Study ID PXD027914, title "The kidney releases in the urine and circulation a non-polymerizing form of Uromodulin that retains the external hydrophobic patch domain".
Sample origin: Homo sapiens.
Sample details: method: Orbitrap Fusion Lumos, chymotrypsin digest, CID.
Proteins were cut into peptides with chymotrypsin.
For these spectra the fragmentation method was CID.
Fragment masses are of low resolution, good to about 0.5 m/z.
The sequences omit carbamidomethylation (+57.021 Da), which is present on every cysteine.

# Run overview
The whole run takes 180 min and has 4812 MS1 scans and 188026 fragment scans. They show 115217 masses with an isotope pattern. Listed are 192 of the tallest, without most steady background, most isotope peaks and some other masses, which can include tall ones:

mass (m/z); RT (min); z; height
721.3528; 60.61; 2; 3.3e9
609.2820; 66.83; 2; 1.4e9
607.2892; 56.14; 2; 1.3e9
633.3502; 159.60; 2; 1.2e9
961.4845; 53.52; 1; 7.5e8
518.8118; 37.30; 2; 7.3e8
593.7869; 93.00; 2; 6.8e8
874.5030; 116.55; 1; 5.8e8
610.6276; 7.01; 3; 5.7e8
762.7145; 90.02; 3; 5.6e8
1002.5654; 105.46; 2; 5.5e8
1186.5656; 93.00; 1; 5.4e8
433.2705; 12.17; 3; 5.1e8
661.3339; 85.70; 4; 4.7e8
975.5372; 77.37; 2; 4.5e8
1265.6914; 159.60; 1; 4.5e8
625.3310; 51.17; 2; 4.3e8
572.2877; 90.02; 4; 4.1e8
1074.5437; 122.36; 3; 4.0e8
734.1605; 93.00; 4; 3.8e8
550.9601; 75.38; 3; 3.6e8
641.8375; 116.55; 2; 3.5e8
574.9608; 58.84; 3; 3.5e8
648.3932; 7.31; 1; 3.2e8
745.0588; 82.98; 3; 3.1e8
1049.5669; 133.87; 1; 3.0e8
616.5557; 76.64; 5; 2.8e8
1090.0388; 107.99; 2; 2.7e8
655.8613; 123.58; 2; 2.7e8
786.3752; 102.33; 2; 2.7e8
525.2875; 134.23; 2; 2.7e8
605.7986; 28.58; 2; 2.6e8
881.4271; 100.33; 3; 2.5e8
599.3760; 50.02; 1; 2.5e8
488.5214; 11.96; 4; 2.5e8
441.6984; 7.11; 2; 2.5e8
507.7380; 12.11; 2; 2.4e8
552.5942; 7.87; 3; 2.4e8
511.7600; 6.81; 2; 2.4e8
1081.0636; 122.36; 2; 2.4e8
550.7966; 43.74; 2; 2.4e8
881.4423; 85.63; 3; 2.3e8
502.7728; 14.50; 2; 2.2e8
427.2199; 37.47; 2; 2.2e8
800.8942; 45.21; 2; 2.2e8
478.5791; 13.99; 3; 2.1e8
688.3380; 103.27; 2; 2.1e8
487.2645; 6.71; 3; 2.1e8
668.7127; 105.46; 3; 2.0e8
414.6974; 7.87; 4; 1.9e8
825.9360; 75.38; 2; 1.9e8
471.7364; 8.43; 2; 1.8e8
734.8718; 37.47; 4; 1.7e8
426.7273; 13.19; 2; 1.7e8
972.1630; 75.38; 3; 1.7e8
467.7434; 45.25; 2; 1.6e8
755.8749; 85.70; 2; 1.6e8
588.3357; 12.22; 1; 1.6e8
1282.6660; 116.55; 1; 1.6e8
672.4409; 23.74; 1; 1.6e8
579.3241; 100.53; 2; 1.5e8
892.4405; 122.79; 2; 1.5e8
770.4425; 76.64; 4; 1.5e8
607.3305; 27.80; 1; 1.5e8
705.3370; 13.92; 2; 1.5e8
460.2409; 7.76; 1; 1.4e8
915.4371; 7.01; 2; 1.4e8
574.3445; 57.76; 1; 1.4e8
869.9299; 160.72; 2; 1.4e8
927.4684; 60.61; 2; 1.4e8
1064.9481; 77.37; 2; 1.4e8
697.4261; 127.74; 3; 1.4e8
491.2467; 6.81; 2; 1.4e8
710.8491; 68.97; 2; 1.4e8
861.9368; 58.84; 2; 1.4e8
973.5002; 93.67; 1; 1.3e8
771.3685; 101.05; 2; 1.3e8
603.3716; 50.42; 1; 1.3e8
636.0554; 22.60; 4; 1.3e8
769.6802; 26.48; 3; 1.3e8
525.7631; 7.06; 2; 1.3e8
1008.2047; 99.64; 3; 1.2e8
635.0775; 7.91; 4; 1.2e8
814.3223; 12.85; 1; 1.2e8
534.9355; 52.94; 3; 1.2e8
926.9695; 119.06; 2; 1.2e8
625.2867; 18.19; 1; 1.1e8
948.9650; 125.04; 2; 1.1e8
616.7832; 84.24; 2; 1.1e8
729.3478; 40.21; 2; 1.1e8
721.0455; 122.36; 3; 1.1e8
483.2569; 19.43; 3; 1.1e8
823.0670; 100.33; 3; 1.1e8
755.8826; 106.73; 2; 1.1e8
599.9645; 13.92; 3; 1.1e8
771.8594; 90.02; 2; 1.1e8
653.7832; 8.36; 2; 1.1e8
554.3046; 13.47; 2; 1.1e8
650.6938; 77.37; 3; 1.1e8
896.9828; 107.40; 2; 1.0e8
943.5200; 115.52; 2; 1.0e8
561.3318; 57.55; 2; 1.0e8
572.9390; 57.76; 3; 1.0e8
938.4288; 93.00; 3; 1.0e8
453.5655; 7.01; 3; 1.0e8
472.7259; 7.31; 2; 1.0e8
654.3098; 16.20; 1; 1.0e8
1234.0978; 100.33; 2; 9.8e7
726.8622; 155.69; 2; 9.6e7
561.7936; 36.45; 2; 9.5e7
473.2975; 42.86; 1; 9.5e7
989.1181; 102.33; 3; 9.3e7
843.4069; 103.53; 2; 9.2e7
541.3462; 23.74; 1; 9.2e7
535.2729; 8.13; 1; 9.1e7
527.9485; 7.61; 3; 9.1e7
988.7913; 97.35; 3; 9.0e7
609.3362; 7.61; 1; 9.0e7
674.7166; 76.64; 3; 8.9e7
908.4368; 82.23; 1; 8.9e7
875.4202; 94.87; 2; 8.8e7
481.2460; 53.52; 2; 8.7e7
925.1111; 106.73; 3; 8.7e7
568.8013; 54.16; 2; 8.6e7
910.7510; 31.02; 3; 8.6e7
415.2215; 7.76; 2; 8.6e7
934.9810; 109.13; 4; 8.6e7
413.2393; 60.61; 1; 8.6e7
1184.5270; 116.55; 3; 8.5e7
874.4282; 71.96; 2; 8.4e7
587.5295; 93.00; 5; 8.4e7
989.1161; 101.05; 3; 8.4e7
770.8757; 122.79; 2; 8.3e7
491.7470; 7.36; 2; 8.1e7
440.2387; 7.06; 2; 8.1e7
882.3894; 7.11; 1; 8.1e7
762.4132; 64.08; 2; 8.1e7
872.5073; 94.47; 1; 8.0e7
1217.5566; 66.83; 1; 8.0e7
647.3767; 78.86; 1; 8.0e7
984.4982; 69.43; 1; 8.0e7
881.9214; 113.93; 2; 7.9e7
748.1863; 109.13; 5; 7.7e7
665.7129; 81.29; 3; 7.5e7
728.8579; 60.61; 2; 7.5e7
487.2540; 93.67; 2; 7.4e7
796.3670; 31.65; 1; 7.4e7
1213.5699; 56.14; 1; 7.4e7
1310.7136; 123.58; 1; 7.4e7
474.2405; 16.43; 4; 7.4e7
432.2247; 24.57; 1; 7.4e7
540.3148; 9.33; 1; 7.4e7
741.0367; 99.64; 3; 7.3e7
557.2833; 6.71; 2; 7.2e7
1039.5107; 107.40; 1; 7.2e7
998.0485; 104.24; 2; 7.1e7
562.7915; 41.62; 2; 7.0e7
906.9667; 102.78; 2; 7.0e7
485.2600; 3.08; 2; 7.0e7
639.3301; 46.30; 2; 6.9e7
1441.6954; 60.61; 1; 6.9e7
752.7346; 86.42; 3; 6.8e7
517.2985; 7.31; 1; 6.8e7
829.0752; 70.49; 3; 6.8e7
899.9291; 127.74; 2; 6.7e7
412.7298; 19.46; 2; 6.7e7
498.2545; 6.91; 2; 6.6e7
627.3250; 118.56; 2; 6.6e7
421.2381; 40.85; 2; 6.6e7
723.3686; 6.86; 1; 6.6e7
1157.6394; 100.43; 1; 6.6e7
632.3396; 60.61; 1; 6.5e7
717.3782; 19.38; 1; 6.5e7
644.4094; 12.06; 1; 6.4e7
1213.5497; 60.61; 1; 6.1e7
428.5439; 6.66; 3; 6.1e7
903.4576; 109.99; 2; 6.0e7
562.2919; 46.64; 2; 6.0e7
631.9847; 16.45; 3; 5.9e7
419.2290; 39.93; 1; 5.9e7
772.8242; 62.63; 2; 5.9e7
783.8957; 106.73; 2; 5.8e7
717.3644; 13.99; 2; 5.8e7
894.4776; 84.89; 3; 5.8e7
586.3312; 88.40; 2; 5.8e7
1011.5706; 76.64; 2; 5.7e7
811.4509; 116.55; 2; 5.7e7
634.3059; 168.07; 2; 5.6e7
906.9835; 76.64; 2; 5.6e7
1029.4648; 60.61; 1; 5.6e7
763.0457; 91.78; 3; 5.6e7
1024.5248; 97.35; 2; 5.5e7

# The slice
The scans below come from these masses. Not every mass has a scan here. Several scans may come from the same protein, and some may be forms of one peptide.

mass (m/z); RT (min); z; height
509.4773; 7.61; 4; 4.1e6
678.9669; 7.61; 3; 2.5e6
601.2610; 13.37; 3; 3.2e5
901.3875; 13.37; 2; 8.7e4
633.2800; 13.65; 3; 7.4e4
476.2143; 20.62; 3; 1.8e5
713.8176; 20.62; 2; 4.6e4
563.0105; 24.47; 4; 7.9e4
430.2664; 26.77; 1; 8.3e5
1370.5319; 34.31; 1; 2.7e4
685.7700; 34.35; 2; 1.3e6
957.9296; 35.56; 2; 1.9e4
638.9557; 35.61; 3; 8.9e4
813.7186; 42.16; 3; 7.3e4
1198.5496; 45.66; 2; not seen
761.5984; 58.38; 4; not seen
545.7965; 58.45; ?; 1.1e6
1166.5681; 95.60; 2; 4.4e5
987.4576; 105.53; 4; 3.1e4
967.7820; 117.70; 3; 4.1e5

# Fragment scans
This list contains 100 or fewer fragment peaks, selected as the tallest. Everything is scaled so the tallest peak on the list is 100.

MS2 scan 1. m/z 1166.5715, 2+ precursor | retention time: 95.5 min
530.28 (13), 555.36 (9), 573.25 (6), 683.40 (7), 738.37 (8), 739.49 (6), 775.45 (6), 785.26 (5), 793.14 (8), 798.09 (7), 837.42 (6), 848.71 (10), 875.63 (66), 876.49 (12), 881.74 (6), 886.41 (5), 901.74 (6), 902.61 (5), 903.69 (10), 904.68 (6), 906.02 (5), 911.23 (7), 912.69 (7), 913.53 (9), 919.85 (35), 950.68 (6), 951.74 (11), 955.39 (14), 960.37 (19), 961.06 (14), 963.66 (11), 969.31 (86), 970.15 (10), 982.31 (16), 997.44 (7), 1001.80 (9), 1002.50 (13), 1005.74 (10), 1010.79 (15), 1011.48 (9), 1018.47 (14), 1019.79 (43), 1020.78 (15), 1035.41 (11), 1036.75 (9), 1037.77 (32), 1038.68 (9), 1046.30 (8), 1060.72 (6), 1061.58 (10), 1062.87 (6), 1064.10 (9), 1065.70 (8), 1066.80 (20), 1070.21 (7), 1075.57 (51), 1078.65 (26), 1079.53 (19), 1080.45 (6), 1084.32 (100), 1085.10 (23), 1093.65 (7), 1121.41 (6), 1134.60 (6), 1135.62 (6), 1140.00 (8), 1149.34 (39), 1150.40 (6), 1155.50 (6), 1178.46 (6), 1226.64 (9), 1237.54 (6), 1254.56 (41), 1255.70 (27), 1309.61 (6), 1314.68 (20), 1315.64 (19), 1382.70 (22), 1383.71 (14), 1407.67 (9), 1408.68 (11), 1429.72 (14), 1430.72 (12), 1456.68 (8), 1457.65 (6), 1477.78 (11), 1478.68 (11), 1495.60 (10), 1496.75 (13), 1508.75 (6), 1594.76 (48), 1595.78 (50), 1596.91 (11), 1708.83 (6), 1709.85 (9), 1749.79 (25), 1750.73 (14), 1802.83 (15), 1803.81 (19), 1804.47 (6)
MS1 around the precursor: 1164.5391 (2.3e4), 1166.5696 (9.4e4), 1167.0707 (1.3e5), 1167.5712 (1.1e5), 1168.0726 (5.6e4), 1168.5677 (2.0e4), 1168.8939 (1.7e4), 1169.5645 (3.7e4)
Proposed sequence: LQQCPFEDHVKLVNEVTEF
Est. probability: 0.99
Other candidates: none in contention
Peaks accounted for: 530.28 is b4+, 738.37 is y6+, 837.42 is y7+, 886.41 is b7-NH3+, 950.68 is y8+, 969.31 is b16++, 1018.47 is b8+, 1019.79 is b17++, 1060.72 is y9-H2O+, 1061.58 is y9-NH3+, 1078.65 is y9+, 1079.53 is y9+ 13C, 1084.32 is b18++, 1155.50 is b9+, 1237.54 is b10-NH3+, 1254.56 is b10+, 1255.70 is b10+ 13C, 1314.68 is y11+, 1315.64 is y11+ 13C, 1382.70 is b11+, 1383.71 is b11+ 13C, 1429.72 is y12+, 1430.72 is y12+ 13C, 1477.78 is b12-H2O+, 1495.60 is b12+, 1594.76 is b13+, 1595.78 is b13+ 13C, 1708.83 is b14+, 1802.83 is y15+, 1803.81 is y15+ 13C

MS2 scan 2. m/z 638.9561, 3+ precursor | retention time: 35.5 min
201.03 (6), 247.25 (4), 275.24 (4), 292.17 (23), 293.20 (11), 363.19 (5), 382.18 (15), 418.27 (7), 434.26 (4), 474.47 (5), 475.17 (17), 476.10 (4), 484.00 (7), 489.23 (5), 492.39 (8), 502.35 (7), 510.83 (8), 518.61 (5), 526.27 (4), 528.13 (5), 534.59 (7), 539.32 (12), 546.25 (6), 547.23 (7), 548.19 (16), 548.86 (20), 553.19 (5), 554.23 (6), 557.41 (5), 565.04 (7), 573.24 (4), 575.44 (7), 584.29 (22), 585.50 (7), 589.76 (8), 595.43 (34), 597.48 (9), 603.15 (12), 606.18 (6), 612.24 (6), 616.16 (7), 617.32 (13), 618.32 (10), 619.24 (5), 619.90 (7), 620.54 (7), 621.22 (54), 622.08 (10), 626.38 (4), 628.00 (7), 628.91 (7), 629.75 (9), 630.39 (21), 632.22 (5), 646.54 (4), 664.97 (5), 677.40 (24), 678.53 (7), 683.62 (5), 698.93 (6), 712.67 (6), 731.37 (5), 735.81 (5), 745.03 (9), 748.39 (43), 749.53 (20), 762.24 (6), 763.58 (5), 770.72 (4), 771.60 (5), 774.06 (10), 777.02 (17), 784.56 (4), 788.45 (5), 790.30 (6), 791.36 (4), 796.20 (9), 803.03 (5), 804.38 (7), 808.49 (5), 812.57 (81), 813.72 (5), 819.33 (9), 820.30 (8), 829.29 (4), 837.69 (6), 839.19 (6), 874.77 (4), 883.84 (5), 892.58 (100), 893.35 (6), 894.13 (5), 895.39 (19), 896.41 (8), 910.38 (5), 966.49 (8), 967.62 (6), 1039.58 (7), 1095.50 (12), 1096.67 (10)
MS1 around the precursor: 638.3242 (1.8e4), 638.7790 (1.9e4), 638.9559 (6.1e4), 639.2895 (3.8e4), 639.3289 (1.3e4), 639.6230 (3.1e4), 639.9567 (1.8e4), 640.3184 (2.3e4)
Proposed sequence: KAAFTECCQAADKAACL
Est. probability: 0.99
Other candidates: none in contention
Peaks accounted for: 292.17 is y2+, 363.19 is y3+, 418.27 is b4+, 434.26 is y4+, 548.86 is b9++, 584.29 is b10++, 595.43 is b16+++, 630.39 is b6-H2O+, 677.40 is y6+, 678.53 is y6+ 13C, 748.39 is y7+, 777.02 is b14++, 808.49 is b7+, 812.57 is b15++, 819.33 is y8+, 892.58 is b16++

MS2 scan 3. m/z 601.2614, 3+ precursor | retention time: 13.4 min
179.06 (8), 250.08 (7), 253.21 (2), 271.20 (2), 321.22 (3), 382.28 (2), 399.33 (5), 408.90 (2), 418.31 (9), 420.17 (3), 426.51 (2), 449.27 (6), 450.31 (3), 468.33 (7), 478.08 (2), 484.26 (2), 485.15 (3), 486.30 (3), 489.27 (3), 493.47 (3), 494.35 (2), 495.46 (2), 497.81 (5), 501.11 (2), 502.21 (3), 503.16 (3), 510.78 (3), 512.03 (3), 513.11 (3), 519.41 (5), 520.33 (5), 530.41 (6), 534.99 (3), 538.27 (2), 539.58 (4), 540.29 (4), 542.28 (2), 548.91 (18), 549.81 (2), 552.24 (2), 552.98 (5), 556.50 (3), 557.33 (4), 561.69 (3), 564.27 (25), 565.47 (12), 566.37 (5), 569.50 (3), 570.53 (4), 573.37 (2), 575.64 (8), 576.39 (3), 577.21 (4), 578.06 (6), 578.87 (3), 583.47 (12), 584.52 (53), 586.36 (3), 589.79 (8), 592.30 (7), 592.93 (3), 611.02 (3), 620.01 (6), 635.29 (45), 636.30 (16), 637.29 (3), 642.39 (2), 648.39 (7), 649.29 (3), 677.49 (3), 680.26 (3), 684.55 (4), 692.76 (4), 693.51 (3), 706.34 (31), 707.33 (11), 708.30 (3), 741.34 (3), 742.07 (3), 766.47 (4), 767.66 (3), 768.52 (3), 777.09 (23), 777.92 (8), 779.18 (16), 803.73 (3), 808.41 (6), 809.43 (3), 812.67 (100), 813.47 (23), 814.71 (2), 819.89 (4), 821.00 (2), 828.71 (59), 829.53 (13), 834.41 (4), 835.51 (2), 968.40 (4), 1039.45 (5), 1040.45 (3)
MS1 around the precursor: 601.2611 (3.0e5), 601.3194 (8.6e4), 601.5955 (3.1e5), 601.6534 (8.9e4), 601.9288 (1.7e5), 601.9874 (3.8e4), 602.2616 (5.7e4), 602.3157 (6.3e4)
Relative to scan 2, the neutral mass is about 113.08 Da lighter. The peaks in common include scan 2's b4+, b7+, b9++, b10++, b14++ and b15++. Shifted by that mass: that scan's y2+ to 179.06 (y1+ here), y3+ to 250.08 (y2+ here), y4+ to 321.22 (y3+ here), y6+ to 564.27 (y5+ here), y7+ to 635.29 (y6+ here).
Proposed sequence: KAAFTECCQAADKAAC
Est. probability: 0.99
Other candidates: none in contention
Peaks accounted for: 179.06 is y1+, 250.08 is y2+, 253.21 is b3-H2O+, 271.20 is b3+, 321.22 is y3+, 418.31 is b4+, 449.27 is y4+, 519.41 is b5+, 548.91 is b9++, 564.27 is y5+, 565.47 is y5+ 13C, 584.52 is b10++, 635.29 is y6+, 636.30 is y6+ 13C, 648.39 is b6+, 649.29 is b6+ 13C, 706.34 is y7+, 707.33 is y7+ 13C, 777.09 is b14++, 808.41 is b7+, 809.43 is b7+ 13C, 812.67 is b15++, 834.41 is y8+, 835.51 is y8+ 13C, 968.40 is b8+

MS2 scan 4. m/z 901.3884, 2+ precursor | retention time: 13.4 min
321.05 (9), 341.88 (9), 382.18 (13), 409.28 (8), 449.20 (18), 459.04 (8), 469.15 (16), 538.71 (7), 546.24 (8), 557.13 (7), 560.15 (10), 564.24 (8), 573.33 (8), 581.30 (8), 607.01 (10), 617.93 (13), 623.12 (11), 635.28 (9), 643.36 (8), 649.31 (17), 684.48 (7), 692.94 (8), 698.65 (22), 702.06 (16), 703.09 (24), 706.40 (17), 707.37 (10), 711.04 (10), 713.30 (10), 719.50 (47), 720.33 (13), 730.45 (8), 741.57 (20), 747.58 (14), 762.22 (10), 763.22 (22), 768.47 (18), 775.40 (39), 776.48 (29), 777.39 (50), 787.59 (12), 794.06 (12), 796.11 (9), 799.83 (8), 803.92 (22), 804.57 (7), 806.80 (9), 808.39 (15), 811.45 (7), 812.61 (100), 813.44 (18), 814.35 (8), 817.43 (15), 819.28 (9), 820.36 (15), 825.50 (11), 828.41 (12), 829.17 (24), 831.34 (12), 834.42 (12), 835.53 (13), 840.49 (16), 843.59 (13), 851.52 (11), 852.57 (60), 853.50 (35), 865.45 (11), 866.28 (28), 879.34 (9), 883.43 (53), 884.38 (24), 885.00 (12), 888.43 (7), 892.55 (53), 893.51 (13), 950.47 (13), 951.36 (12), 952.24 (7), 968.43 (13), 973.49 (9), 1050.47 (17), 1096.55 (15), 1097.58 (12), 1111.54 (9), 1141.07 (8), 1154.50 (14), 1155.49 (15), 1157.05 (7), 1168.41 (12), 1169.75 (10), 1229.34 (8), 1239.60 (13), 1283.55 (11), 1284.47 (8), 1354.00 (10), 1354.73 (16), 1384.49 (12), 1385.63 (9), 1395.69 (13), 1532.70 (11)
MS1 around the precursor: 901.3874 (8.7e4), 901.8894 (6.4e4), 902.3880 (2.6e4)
The same neutral mass as scan 3, at another charge and at about the same time. Shared peaks include that scan's b8+, b15++, y3+, y4+, y5+, y6+, y7+ and y8+.
Proposed sequence: KAAFTECCQAADKAAC
Est. probability: 0.99
Other candidates: none in contention
Peaks accounted for: 321.05 is y3+, 449.20 is y4+, 546.24 is y5-H2O+, 564.24 is y5+, 635.28 is y6+, 692.94 is y12++, 706.40 is y7+, 707.37 is y7+ 13C, 808.39 is b7+, 812.61 is b15++, 834.42 is y8+, 892.55 is parent-H2O++, 950.47 is b8-H2O+, 968.43 is b8+, 1096.55 is b9+, 1097.58 is b9+ 13C, 1154.50 is y10+, 1283.55 is y11+, 1284.47 is y11+ 13C, 1384.49 is y12+, 1385.63 is y12+ 13C

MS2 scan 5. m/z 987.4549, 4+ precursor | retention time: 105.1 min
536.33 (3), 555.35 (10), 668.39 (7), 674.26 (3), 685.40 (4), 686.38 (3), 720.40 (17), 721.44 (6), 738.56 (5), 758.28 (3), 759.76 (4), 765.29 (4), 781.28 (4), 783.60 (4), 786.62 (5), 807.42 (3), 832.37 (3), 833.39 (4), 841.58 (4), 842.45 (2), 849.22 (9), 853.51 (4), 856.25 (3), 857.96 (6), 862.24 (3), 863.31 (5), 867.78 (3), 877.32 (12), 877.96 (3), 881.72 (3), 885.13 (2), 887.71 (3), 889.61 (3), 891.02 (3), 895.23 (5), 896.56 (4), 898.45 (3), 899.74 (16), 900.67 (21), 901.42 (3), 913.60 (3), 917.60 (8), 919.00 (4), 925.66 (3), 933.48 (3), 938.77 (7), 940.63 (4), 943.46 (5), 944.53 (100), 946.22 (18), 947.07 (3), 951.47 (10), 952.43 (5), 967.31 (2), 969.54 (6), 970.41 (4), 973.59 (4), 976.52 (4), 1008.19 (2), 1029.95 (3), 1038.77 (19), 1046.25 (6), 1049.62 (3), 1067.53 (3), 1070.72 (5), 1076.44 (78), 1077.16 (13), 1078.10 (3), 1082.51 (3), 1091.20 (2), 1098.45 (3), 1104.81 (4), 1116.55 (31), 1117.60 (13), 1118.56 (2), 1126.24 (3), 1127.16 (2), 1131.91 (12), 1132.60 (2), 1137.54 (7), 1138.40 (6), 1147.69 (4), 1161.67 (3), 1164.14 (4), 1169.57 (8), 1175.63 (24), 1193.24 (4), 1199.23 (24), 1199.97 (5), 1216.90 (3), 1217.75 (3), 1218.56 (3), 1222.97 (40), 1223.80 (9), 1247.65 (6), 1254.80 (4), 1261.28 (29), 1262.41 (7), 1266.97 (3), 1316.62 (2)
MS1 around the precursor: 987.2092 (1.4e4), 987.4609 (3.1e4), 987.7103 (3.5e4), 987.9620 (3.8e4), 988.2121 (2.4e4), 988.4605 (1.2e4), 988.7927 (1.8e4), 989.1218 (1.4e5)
Proposed sequence: KECCEKPLLEKSHCIAEVENDEMPADLPSLAADF as its M+1 isotope
Est. probability: 0.35
Other candidates: KECCEKPLLEKSHCIAEVEN[+0.9840]DEMPADLPSLAADF (0.30); another sequence or form (0.35)
The extra dalton could be deamidation or an isotope peak.
Peaks accounted for, taking the likeliest candidate: 536.33 is y5+, 720.40 is y7+, 721.44 is y7+ 13C, 833.39 is y8+, 900.67 is b14++ or b22+++, 944.53 is b23+++, 1038.77 is b26+++, 1076.44 is b27+++, 1116.55 is y11+, 1117.60 is y11+ 13C, 1175.63 is b30+++, 1199.23 is b31+++, 1222.97 is y22++ or b32+++, 1247.65 is y12+, 1261.28 is b33+++

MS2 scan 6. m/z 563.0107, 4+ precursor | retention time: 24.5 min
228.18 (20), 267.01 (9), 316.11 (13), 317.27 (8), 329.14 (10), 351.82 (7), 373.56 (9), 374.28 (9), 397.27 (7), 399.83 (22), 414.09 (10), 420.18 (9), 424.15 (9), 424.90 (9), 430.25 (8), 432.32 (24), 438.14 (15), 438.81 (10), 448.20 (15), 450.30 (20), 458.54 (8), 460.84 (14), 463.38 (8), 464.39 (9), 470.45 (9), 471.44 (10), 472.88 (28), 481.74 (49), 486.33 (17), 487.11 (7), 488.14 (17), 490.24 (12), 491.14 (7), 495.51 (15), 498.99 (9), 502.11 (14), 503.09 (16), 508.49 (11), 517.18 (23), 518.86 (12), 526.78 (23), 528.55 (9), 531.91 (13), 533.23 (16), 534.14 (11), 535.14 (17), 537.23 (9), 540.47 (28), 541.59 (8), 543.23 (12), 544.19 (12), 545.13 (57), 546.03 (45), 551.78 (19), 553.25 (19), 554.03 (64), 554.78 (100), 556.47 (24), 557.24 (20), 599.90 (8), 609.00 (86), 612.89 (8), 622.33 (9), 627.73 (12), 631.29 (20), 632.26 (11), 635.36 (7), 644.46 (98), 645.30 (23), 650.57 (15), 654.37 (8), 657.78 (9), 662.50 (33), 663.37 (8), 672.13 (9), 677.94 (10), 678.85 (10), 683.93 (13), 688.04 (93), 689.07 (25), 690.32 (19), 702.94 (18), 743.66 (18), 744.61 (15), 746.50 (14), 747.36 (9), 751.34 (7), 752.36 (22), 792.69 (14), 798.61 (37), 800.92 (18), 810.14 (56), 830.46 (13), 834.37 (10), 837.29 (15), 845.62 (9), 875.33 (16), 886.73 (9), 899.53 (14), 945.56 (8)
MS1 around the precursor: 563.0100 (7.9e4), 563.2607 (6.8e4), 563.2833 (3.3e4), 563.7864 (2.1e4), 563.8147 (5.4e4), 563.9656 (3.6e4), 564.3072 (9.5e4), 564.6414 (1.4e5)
Proposed sequence: AKTCVADESAENCDKSLHTL
Est. probability: 0.99
Other candidates: none in contention
Peaks accounted for: 481.74 is b9++, 599.90 is y10-H2O++, 609.00 is y10++, 631.29 is b6+, 632.26 is b6+ 13C, 635.36 is y11-H2O++, 644.46 is y11++, 688.04 is y12++, 746.50 is b7+, 747.36 is b7+ 13C, 752.36 is y13++, 810.14 is y14++, 845.62 is y15++, 875.33 is b8+

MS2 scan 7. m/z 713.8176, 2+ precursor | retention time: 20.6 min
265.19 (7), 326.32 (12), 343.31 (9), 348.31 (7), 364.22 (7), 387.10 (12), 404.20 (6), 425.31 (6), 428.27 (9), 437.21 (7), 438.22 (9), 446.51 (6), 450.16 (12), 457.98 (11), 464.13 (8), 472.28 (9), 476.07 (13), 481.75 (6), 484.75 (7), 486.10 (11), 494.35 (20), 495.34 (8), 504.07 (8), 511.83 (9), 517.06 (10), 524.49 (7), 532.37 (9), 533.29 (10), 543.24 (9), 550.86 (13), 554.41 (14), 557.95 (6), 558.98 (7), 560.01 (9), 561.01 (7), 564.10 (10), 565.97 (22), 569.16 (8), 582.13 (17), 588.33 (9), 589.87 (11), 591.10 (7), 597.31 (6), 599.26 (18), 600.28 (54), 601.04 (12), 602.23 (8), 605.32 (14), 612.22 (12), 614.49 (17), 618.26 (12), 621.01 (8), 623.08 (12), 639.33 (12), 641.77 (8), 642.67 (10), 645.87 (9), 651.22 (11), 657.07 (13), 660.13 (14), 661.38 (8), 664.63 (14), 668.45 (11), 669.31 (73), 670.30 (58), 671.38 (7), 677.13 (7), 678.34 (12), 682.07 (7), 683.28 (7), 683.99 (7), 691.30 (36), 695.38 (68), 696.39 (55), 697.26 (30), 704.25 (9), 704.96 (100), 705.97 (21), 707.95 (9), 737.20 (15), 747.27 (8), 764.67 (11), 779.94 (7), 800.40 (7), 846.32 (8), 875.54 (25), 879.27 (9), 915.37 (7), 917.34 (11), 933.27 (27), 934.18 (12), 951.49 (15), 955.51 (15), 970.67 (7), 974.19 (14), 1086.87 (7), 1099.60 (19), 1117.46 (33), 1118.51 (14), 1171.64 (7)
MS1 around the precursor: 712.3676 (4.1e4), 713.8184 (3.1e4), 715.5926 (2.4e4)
Proposed sequence: ECADDRADLAKY
Est. probability: 0.99
Other candidates: none in contention
Peaks accounted for: 364.22 is y3-NH3+, 476.07 is b4+, 494.35 is y4+, 495.34 is y4+ 13C, 704.96 is parent-H2O++, 747.27 is b6+, 800.40 is b7-H2O+, 915.37 is b8-H2O+, 933.27 is b8+, 934.18 is b8+ 13C, 951.49 is y8+, 1117.46 is b10+, 1118.51 is b10+ 13C

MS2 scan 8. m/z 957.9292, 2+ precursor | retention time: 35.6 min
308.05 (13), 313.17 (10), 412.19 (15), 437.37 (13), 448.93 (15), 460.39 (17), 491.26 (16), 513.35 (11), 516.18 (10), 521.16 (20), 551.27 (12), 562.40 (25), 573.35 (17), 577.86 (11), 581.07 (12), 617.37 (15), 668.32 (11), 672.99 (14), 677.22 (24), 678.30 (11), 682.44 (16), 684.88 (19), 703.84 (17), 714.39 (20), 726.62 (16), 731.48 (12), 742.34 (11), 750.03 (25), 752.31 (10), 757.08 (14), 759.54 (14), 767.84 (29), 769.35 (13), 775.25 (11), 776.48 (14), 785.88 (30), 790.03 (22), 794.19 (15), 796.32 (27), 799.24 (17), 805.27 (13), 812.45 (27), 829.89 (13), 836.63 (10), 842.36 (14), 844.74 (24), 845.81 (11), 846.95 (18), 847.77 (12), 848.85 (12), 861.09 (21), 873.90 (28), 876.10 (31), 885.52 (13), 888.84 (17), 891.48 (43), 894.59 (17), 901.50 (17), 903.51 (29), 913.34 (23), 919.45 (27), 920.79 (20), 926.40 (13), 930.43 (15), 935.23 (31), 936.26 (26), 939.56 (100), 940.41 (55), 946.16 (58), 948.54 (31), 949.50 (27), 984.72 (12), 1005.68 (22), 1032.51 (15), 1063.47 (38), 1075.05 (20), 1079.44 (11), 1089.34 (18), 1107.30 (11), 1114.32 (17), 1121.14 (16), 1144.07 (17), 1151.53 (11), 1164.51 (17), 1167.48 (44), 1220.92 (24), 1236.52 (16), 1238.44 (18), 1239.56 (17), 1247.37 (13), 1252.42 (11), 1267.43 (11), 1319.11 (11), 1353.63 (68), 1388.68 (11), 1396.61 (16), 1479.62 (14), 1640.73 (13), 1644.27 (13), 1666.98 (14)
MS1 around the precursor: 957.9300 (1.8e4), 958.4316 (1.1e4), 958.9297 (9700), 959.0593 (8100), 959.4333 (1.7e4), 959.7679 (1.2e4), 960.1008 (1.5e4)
Compared with scan 4, the neutral mass is about 113.08 Da heavier. Moved by the same mass: scan 4's y4+ to 562.40 (y5+ here), y5+ to 677.22 (y6+ here), y10+ to 1267.43 (y11+ here), y11+ to 1396.61 (y12+ here).
Proposed sequence: KAAFTECCQAADKAACL
Est. probability: 0.99
Other candidates: none in contention
Peaks accounted for: 491.26 is a5+, 562.40 is y5+, 677.22 is y6+, 678.30 is y6+ 13C, 930.43 is y9-NH3+, 948.54 is parent-H2O++, 1079.44 is b9-NH3+, 1167.48 is b10+, 1238.44 is b11+, 1239.56 is b11+ 13C, 1267.43 is y11+, 1353.63 is b12+, 1396.61 is y12+, 1479.62 is y13-H2O+

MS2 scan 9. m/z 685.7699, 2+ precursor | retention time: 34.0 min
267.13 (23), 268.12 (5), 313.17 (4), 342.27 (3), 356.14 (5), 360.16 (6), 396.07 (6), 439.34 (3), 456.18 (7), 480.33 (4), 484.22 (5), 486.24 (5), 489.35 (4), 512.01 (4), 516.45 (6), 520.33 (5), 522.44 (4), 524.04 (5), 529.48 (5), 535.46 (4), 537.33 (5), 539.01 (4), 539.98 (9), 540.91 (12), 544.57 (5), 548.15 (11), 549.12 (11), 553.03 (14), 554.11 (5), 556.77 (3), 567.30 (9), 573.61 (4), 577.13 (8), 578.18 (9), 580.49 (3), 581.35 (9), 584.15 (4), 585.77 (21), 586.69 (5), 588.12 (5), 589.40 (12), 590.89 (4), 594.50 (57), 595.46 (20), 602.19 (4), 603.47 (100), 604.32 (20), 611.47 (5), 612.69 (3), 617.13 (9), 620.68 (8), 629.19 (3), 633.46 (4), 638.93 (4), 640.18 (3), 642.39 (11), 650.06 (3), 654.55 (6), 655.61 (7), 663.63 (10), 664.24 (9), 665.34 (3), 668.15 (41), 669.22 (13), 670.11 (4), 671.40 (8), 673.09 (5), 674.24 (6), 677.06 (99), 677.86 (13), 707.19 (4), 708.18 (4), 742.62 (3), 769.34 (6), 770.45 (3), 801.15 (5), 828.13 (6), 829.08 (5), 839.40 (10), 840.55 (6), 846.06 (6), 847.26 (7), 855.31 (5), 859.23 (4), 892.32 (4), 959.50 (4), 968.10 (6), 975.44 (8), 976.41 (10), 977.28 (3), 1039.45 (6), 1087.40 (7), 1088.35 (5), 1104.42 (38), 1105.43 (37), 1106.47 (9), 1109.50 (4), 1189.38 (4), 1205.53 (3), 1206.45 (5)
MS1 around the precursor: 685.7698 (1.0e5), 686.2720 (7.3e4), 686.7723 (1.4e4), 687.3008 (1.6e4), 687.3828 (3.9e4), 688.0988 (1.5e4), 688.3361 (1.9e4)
Proposed sequence: CTAFHDNEETF
Est. probability: 0.99
Other candidates: none in contention
Peaks accounted for: 267.13 is y2+, 396.07 is y3+, 480.33 is b4+, 603.47 is b10++, 617.13 is b5+, 677.06 is parent-H2O++, 975.44 is b8+, 1087.40 is b9-NH3+, 1088.35 is b9-NH3+ 13C, 1104.42 is b9+, 1109.50 is y9+, 1205.53 is b10+

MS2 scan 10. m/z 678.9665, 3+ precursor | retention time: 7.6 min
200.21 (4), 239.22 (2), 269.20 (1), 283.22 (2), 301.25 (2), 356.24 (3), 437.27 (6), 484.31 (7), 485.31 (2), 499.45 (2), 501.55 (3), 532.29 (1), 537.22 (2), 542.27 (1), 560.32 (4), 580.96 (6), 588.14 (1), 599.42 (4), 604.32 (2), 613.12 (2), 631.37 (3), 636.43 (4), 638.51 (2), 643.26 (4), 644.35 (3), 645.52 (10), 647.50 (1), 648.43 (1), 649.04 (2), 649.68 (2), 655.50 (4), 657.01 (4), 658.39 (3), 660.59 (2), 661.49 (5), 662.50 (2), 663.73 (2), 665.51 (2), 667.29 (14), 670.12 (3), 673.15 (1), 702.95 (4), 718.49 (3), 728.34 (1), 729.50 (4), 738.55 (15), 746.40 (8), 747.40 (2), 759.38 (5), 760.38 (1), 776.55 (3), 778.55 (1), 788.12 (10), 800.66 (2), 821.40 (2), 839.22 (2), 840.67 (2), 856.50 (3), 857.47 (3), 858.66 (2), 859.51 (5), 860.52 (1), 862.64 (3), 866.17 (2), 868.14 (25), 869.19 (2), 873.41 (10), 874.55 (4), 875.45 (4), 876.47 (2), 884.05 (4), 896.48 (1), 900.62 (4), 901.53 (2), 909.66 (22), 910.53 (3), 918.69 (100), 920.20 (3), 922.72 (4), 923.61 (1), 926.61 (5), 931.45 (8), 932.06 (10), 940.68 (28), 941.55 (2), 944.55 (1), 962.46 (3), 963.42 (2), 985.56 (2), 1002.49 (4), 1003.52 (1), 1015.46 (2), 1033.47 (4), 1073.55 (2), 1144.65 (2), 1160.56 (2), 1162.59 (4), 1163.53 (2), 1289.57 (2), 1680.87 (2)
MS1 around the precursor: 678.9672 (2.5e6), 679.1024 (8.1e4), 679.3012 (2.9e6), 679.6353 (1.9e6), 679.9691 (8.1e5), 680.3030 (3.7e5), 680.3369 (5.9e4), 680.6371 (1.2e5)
Relative to scan 6, the neutral mass is about 214.14 Da lighter. Shared peaks include scan 6's b6+, b7+ and b8+. Moved by the same mass, divided by the ion's charge: scan 6's y12++ to 580.96 (y10++ here), y13++ to 645.52 (y11++ here), y14++ to 702.95 (y12++ here), y15++ to 738.55 (y13++ here).
Proposed sequence: AKTCVADESAENCDKSLH
Est. probability: 0.99
Other candidates: none in contention
Peaks accounted for: 200.21 is b2+, 283.22 is b3-H2O+, 356.24 is y3+, 437.27 is y7++, 484.31 is y4+, 485.31 is y4+ 13C, 560.32 is b5+, 580.96 is y10++, 599.42 is y5+, 631.37 is b6+, 636.43 is y11-H2O++, 645.52 is y11++, 702.95 is y12++, 738.55 is y13++, 746.40 is b7+, 747.40 is b7+ 13C, 759.38 is y6+, 760.38 is y6+ 13C, 776.55 is b14++, 788.12 is y14++, 868.14 is y15++, 873.41 is y7+, 874.55 is y7+ 13C, 875.45 is b8+, 876.47 is b8+ 13C, 884.05 is b16++, 909.66 is y16-H2O++, 918.69 is y16++, 931.45 is b17-H2O++, 940.68 is b17++, 962.46 is b9+, 963.42 is b9+ 13C, 1002.49 is y8+, 1003.52 is y8+ 13C, 1033.47 is b10+, 1160.56 is y10+, 1162.59 is b11+, 1163.53 is b11+ 13C, 1289.57 is y11+

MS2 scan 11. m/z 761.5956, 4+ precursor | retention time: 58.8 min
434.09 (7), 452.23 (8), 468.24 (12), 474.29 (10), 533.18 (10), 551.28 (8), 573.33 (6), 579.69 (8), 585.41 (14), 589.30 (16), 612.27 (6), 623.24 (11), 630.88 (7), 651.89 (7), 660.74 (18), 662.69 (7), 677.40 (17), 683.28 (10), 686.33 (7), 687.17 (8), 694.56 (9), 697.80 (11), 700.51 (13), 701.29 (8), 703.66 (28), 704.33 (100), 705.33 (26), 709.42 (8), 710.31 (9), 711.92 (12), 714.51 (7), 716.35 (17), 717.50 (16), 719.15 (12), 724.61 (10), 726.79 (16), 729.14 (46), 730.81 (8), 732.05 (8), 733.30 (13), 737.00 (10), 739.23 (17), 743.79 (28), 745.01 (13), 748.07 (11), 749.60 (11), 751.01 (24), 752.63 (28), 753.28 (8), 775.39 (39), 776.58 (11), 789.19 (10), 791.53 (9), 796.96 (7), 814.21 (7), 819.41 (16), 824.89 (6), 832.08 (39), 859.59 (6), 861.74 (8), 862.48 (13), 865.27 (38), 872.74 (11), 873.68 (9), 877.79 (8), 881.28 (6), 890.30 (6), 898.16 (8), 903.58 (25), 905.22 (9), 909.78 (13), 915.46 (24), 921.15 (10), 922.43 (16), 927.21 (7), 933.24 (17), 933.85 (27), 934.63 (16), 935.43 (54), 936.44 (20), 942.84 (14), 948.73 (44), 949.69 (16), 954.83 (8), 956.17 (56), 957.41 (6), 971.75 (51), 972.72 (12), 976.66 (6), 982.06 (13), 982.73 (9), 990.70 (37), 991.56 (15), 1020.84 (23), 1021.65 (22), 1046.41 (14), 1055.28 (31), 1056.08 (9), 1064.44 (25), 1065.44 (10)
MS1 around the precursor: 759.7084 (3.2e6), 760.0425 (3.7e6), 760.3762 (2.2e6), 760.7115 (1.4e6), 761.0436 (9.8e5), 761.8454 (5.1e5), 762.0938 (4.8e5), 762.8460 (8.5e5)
Proposed sequence: VTDLTKVHTECCHGDLLECADDRADL
Est. probability: 0.99
Other candidates: none in contention
Peaks accounted for: 474.29 is y4+, 589.30 is y5+, 686.33 is y6-H2O+, 704.33 is y6+, 705.33 is y6+ 13C, 732.05 is y13++, 775.39 is y7+, 776.58 is y7+ 13C, 791.53 is b13++ or y14-H2O++, 935.43 is y8+, 936.44 is y8+ 13C, 948.73 is y24+++, 971.75 is b25+++, 990.70 is b17++, 1055.28 is b18++, 1064.44 is y9+, 1065.44 is y9+ 13C

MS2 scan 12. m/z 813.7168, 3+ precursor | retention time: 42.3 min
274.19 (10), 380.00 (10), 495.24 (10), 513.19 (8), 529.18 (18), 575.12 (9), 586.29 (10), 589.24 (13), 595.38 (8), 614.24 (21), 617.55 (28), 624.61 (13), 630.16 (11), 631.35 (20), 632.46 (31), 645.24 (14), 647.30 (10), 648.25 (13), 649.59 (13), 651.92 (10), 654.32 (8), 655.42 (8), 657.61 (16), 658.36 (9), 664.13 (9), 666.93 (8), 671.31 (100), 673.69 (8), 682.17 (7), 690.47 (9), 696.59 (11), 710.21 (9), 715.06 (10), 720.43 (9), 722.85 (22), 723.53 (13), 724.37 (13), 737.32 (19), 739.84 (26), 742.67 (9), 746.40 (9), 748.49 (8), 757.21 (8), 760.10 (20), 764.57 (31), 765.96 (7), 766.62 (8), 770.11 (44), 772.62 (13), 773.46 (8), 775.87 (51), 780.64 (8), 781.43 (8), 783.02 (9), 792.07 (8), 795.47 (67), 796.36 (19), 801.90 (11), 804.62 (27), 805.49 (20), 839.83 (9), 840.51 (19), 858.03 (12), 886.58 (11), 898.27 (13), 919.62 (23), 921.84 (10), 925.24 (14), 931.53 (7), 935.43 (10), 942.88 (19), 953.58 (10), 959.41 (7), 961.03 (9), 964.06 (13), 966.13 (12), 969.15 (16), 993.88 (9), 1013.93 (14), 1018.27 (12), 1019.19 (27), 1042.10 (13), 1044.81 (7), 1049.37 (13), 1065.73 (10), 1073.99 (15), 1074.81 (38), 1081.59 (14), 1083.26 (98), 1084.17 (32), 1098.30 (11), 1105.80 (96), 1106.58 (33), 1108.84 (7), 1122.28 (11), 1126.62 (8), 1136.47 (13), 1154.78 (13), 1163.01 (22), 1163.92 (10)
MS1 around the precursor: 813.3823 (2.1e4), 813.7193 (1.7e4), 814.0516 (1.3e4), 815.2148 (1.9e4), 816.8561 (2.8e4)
Proposed sequence: ICENQDSISSKLKECCEKPL as its M+1 isotope
Est. probability: 0.98
Other candidates: none in contention
Peaks accounted for: 274.19 is b2+, 645.24 is b5+, 696.59 is y11++, 739.84 is y12++, 775.87 is y19+++, 935.43 is y7+, 1083.26 is y18++, 1105.80 is b18++, 1163.01 is y19++

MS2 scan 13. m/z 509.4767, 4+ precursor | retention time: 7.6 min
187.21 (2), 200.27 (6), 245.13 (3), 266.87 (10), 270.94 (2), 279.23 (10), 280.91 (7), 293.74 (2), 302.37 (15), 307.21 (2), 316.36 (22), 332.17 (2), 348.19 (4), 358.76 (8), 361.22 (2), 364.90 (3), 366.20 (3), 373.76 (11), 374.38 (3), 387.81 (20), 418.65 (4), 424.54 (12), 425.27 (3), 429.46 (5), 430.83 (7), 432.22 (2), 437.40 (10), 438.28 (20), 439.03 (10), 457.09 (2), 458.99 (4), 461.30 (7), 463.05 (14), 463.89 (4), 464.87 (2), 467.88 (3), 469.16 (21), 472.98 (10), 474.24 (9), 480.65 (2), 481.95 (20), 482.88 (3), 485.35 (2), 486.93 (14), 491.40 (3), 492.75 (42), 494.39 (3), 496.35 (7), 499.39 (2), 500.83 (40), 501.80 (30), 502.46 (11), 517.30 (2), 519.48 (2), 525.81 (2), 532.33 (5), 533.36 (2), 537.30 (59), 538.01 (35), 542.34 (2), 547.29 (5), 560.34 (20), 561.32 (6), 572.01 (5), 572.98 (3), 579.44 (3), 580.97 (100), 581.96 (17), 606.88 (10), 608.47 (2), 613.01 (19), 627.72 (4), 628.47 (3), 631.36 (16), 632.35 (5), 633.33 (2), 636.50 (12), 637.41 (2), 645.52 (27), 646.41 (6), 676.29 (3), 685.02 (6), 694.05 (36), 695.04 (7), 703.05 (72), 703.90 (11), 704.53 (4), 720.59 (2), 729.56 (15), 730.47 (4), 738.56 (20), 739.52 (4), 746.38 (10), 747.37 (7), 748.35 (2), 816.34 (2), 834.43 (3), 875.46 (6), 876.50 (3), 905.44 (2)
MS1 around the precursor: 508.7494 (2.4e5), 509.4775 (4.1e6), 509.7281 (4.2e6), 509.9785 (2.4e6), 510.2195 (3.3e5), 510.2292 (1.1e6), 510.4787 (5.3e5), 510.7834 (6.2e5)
Same neutral mass as scan 10, in a different charge state and at about the same time. Shared peaks include that scan's b6+, b7+, b8+, y7++, y10++, y11++, y12++ and y13++.
Proposed sequence: AKTCVADESAENCDKSLH
Est. probability: 0.99
Other candidates: none in contention
Peaks accounted for: 200.27 is b2+, 316.36 is b6++, 373.76 is b7++, 387.81 is y10+++, 437.40 is y7++, 438.28 is b8++, 461.30 is b4+, 469.16 is y12+++, 481.95 is b9++, 492.75 is y13+++, 537.30 is y9++, 560.34 is b5+, 561.32 is b5+ 13C, 580.97 is y10++, 631.36 is b6+, 632.35 is b6+ 13C, 636.50 is y11-H2O++, 645.52 is y11++, 703.05 is y12++, 738.56 is y13++, 746.38 is b7+, 875.46 is b8+, 876.50 is b8+ 13C

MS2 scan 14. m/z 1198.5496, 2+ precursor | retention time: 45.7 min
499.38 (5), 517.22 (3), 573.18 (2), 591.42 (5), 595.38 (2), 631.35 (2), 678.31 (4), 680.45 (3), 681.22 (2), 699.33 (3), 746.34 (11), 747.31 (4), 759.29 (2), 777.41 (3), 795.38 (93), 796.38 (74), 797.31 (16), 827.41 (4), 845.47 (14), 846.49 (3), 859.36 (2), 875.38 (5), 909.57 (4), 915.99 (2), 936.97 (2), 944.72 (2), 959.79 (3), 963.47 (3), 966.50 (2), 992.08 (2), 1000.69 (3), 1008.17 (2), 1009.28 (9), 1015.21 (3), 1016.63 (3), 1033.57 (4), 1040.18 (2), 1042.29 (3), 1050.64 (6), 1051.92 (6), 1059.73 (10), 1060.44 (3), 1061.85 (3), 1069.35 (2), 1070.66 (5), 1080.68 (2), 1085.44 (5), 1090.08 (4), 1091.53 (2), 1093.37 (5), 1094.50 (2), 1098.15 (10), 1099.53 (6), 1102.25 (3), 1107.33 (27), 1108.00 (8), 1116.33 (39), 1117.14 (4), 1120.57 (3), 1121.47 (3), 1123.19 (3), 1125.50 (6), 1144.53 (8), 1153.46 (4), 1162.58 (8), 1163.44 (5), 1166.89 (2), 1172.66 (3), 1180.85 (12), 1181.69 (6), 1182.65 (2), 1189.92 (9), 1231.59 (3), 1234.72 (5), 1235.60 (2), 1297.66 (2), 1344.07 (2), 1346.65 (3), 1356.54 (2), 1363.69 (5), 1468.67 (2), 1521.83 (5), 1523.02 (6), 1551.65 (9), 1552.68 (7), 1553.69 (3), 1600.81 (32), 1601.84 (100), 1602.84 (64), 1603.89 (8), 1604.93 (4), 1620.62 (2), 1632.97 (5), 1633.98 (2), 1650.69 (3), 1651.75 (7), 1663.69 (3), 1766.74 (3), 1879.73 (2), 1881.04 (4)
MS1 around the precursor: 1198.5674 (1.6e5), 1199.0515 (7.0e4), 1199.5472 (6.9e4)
Compared with scan 6, this peptide measures about 147.07 Da heavier. Recurring here: scan 6's b6+, b7+ and b8+.
Proposed sequence: AKTCVADESAENCDKSLHTLF
Est. probability: 0.99
Other candidates: none in contention
Peaks accounted for: 517.22 is y4+, 631.35 is b6+, 699.33 is y6-H2O+, 746.34 is b7+, 747.31 is b7+ 13C, 827.41 is y7-H2O+, 845.47 is y7+, 846.49 is y7+ 13C, 875.38 is b8+, 1009.28 is b18++, 1033.57 is b10+, 1059.73 is b19++, 1116.33 is b20++, 1120.57 is y9+, 1144.53 is b11-H2O+, 1162.58 is b11+, 1163.44 is b11+ 13C, 1234.72 is y10+, 1235.60 is y10+ 13C, 1346.65 is y11-NH3+, 1363.69 is y11+, 1521.83 is y13+, 1551.65 is b14+, 1552.68 is b14+ 13C, 1650.69 is y14+, 1766.74 is b16+, 1879.73 is b17+

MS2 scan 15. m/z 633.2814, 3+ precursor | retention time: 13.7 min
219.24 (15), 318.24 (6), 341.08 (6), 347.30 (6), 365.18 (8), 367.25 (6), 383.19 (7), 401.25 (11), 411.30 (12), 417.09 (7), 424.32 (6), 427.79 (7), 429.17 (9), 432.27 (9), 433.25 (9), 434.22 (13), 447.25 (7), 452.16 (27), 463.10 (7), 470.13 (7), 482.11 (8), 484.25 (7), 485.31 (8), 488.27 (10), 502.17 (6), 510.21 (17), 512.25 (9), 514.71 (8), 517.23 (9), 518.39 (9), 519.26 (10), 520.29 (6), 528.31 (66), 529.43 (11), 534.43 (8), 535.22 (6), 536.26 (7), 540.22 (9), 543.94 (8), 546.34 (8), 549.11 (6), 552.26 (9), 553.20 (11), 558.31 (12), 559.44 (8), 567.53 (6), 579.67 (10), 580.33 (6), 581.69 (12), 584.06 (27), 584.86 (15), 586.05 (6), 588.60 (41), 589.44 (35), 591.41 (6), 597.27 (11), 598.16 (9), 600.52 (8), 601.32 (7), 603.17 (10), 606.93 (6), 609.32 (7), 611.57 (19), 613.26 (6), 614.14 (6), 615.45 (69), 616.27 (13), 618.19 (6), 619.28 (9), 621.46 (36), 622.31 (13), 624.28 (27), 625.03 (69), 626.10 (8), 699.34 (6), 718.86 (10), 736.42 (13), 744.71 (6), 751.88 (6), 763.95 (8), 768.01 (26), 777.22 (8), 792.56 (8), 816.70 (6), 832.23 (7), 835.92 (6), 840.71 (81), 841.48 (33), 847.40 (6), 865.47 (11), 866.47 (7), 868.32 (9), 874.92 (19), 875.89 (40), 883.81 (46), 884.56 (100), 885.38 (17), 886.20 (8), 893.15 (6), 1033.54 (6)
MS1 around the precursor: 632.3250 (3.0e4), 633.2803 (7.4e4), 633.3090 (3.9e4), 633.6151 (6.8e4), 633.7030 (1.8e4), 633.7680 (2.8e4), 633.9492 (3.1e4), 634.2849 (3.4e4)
Compared with scan 10, the neutral mass is about 137.06 Da lighter. Recurring here: that scan's b10+ and b16++. Shifted by that mass, divided by the ion's charge: scan 10's y3+ to 219.24 (y2+ here), y4+ to 347.30 (y3+ here), y7+ to 736.42 (y6+ here), y8+ to 865.47 (y7+ here), y10++ to 512.25 (y9++ here).
Proposed sequence: AKTCVADESAENCDKSL
Est. probability: 0.99
Other candidates: none in contention
Peaks accounted for: 219.24 is y2+, 347.30 is y3+, 433.25 is y7++ or a4+, 482.11 is b9++, 512.25 is y9++, 517.23 is b10++, 581.69 is b11++, 718.86 is b13++, 736.42 is y6+, 840.71 is b15++, 865.47 is y7+, 866.47 is y7+ 13C, 883.81 is b16++, 1033.54 is b10+

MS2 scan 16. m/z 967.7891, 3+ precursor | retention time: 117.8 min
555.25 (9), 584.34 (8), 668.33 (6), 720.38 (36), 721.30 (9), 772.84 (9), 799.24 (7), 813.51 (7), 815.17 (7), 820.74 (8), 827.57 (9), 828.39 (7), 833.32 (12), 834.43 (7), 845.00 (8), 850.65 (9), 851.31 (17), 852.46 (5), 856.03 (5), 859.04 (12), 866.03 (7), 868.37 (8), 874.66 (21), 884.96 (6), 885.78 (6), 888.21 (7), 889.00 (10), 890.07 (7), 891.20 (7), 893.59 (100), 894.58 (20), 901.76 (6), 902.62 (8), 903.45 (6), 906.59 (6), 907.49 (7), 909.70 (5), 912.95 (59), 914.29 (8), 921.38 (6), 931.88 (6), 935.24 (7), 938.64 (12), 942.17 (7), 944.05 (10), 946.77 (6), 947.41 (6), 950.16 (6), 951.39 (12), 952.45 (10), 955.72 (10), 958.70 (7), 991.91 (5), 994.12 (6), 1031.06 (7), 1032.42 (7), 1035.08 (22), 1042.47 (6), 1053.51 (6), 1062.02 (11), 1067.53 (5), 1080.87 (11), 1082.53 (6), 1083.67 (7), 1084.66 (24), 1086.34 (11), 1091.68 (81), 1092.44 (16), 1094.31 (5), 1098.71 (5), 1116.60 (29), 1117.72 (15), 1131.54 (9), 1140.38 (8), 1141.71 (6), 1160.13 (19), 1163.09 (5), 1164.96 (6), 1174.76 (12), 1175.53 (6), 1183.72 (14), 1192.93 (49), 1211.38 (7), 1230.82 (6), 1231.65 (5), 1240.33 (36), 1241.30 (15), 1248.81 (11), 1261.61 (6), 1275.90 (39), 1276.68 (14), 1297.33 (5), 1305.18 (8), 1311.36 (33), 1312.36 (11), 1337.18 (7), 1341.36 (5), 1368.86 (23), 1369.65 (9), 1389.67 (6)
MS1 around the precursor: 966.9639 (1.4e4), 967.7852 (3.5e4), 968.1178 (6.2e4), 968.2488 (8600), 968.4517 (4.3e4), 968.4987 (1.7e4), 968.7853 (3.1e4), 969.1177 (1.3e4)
Proposed sequence: LEKSHCIAEVENDEMPADLPSLAADF
Est. probability: 0.90
Other candidates: none in contention
Peaks accounted for: 720.38 is y7+, 721.30 is y7+ 13C, 833.32 is y8+, 834.43 is y8+ 13C, 868.37 is b7+, 874.66 is b24+++, 893.59 is b15++, 912.95 is b25+++, 1035.08 is b18++, 1091.68 is b19++, 1116.60 is y11+, 1117.72 is y11+ 13C, 1174.76 is b21-H2O++, 1183.72 is b21++, 1240.33 is b22++, 1275.90 is b23++, 1311.36 is b24++, 1368.86 is b25++

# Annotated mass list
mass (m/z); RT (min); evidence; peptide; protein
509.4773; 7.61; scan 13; AKTCVADESAENCDKSLH; ALB
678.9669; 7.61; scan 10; AKTCVADESAENCDKSLH; ALB
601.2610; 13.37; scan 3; KAAFTECCQAADKAAC; ALB
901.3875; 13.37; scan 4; KAAFTECCQAADKAAC; ALB
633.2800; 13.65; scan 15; AKTCVADESAENCDKSL; ALB
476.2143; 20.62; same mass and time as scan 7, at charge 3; ECADDRADLAKY; ALB
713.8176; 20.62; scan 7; ECADDRADLAKY; ALB
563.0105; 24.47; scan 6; AKTCVADESAENCDKSLHTL; ALB
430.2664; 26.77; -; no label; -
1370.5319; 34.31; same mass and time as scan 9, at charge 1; CTAFHDNEETF; ALB
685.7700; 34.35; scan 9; CTAFHDNEETF; ALB
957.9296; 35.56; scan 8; KAAFTECCQAADKAACL; ALB
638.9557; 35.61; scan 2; KAAFTECCQAADKAACL; ALB
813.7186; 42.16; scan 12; ICENQDSISSKLKECCEKPL as its M+1 isotope; ALB
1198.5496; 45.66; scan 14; AKTCVADESAENCDKSLHTLF; ALB
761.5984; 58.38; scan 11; VTDLTKVHTECCHGDLLECADDRADL; ALB
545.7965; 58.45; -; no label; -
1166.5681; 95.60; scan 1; LQQCPFEDHVKLVNEVTEF; ALB
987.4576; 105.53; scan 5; KECCEKPLLEKSHCIAEVENDEMPADLPSLAADF as its M+1 isotope (only a guess); ALB, if the peptide is right
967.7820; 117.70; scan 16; LEKSHCIAEVENDEMPADLPSLAADF; ALB

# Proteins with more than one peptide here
- Scans 1, 2, 3, 4, 6, 7, 8, 9, 10, 11, 12, 13, 14, 15 and 16: 12 peptides of Albumin (ALB, P02768). These scans cover residues 55-94, 148-158, 186-202 and 259-333 of its 609 residues. Scan 5 may belong here too.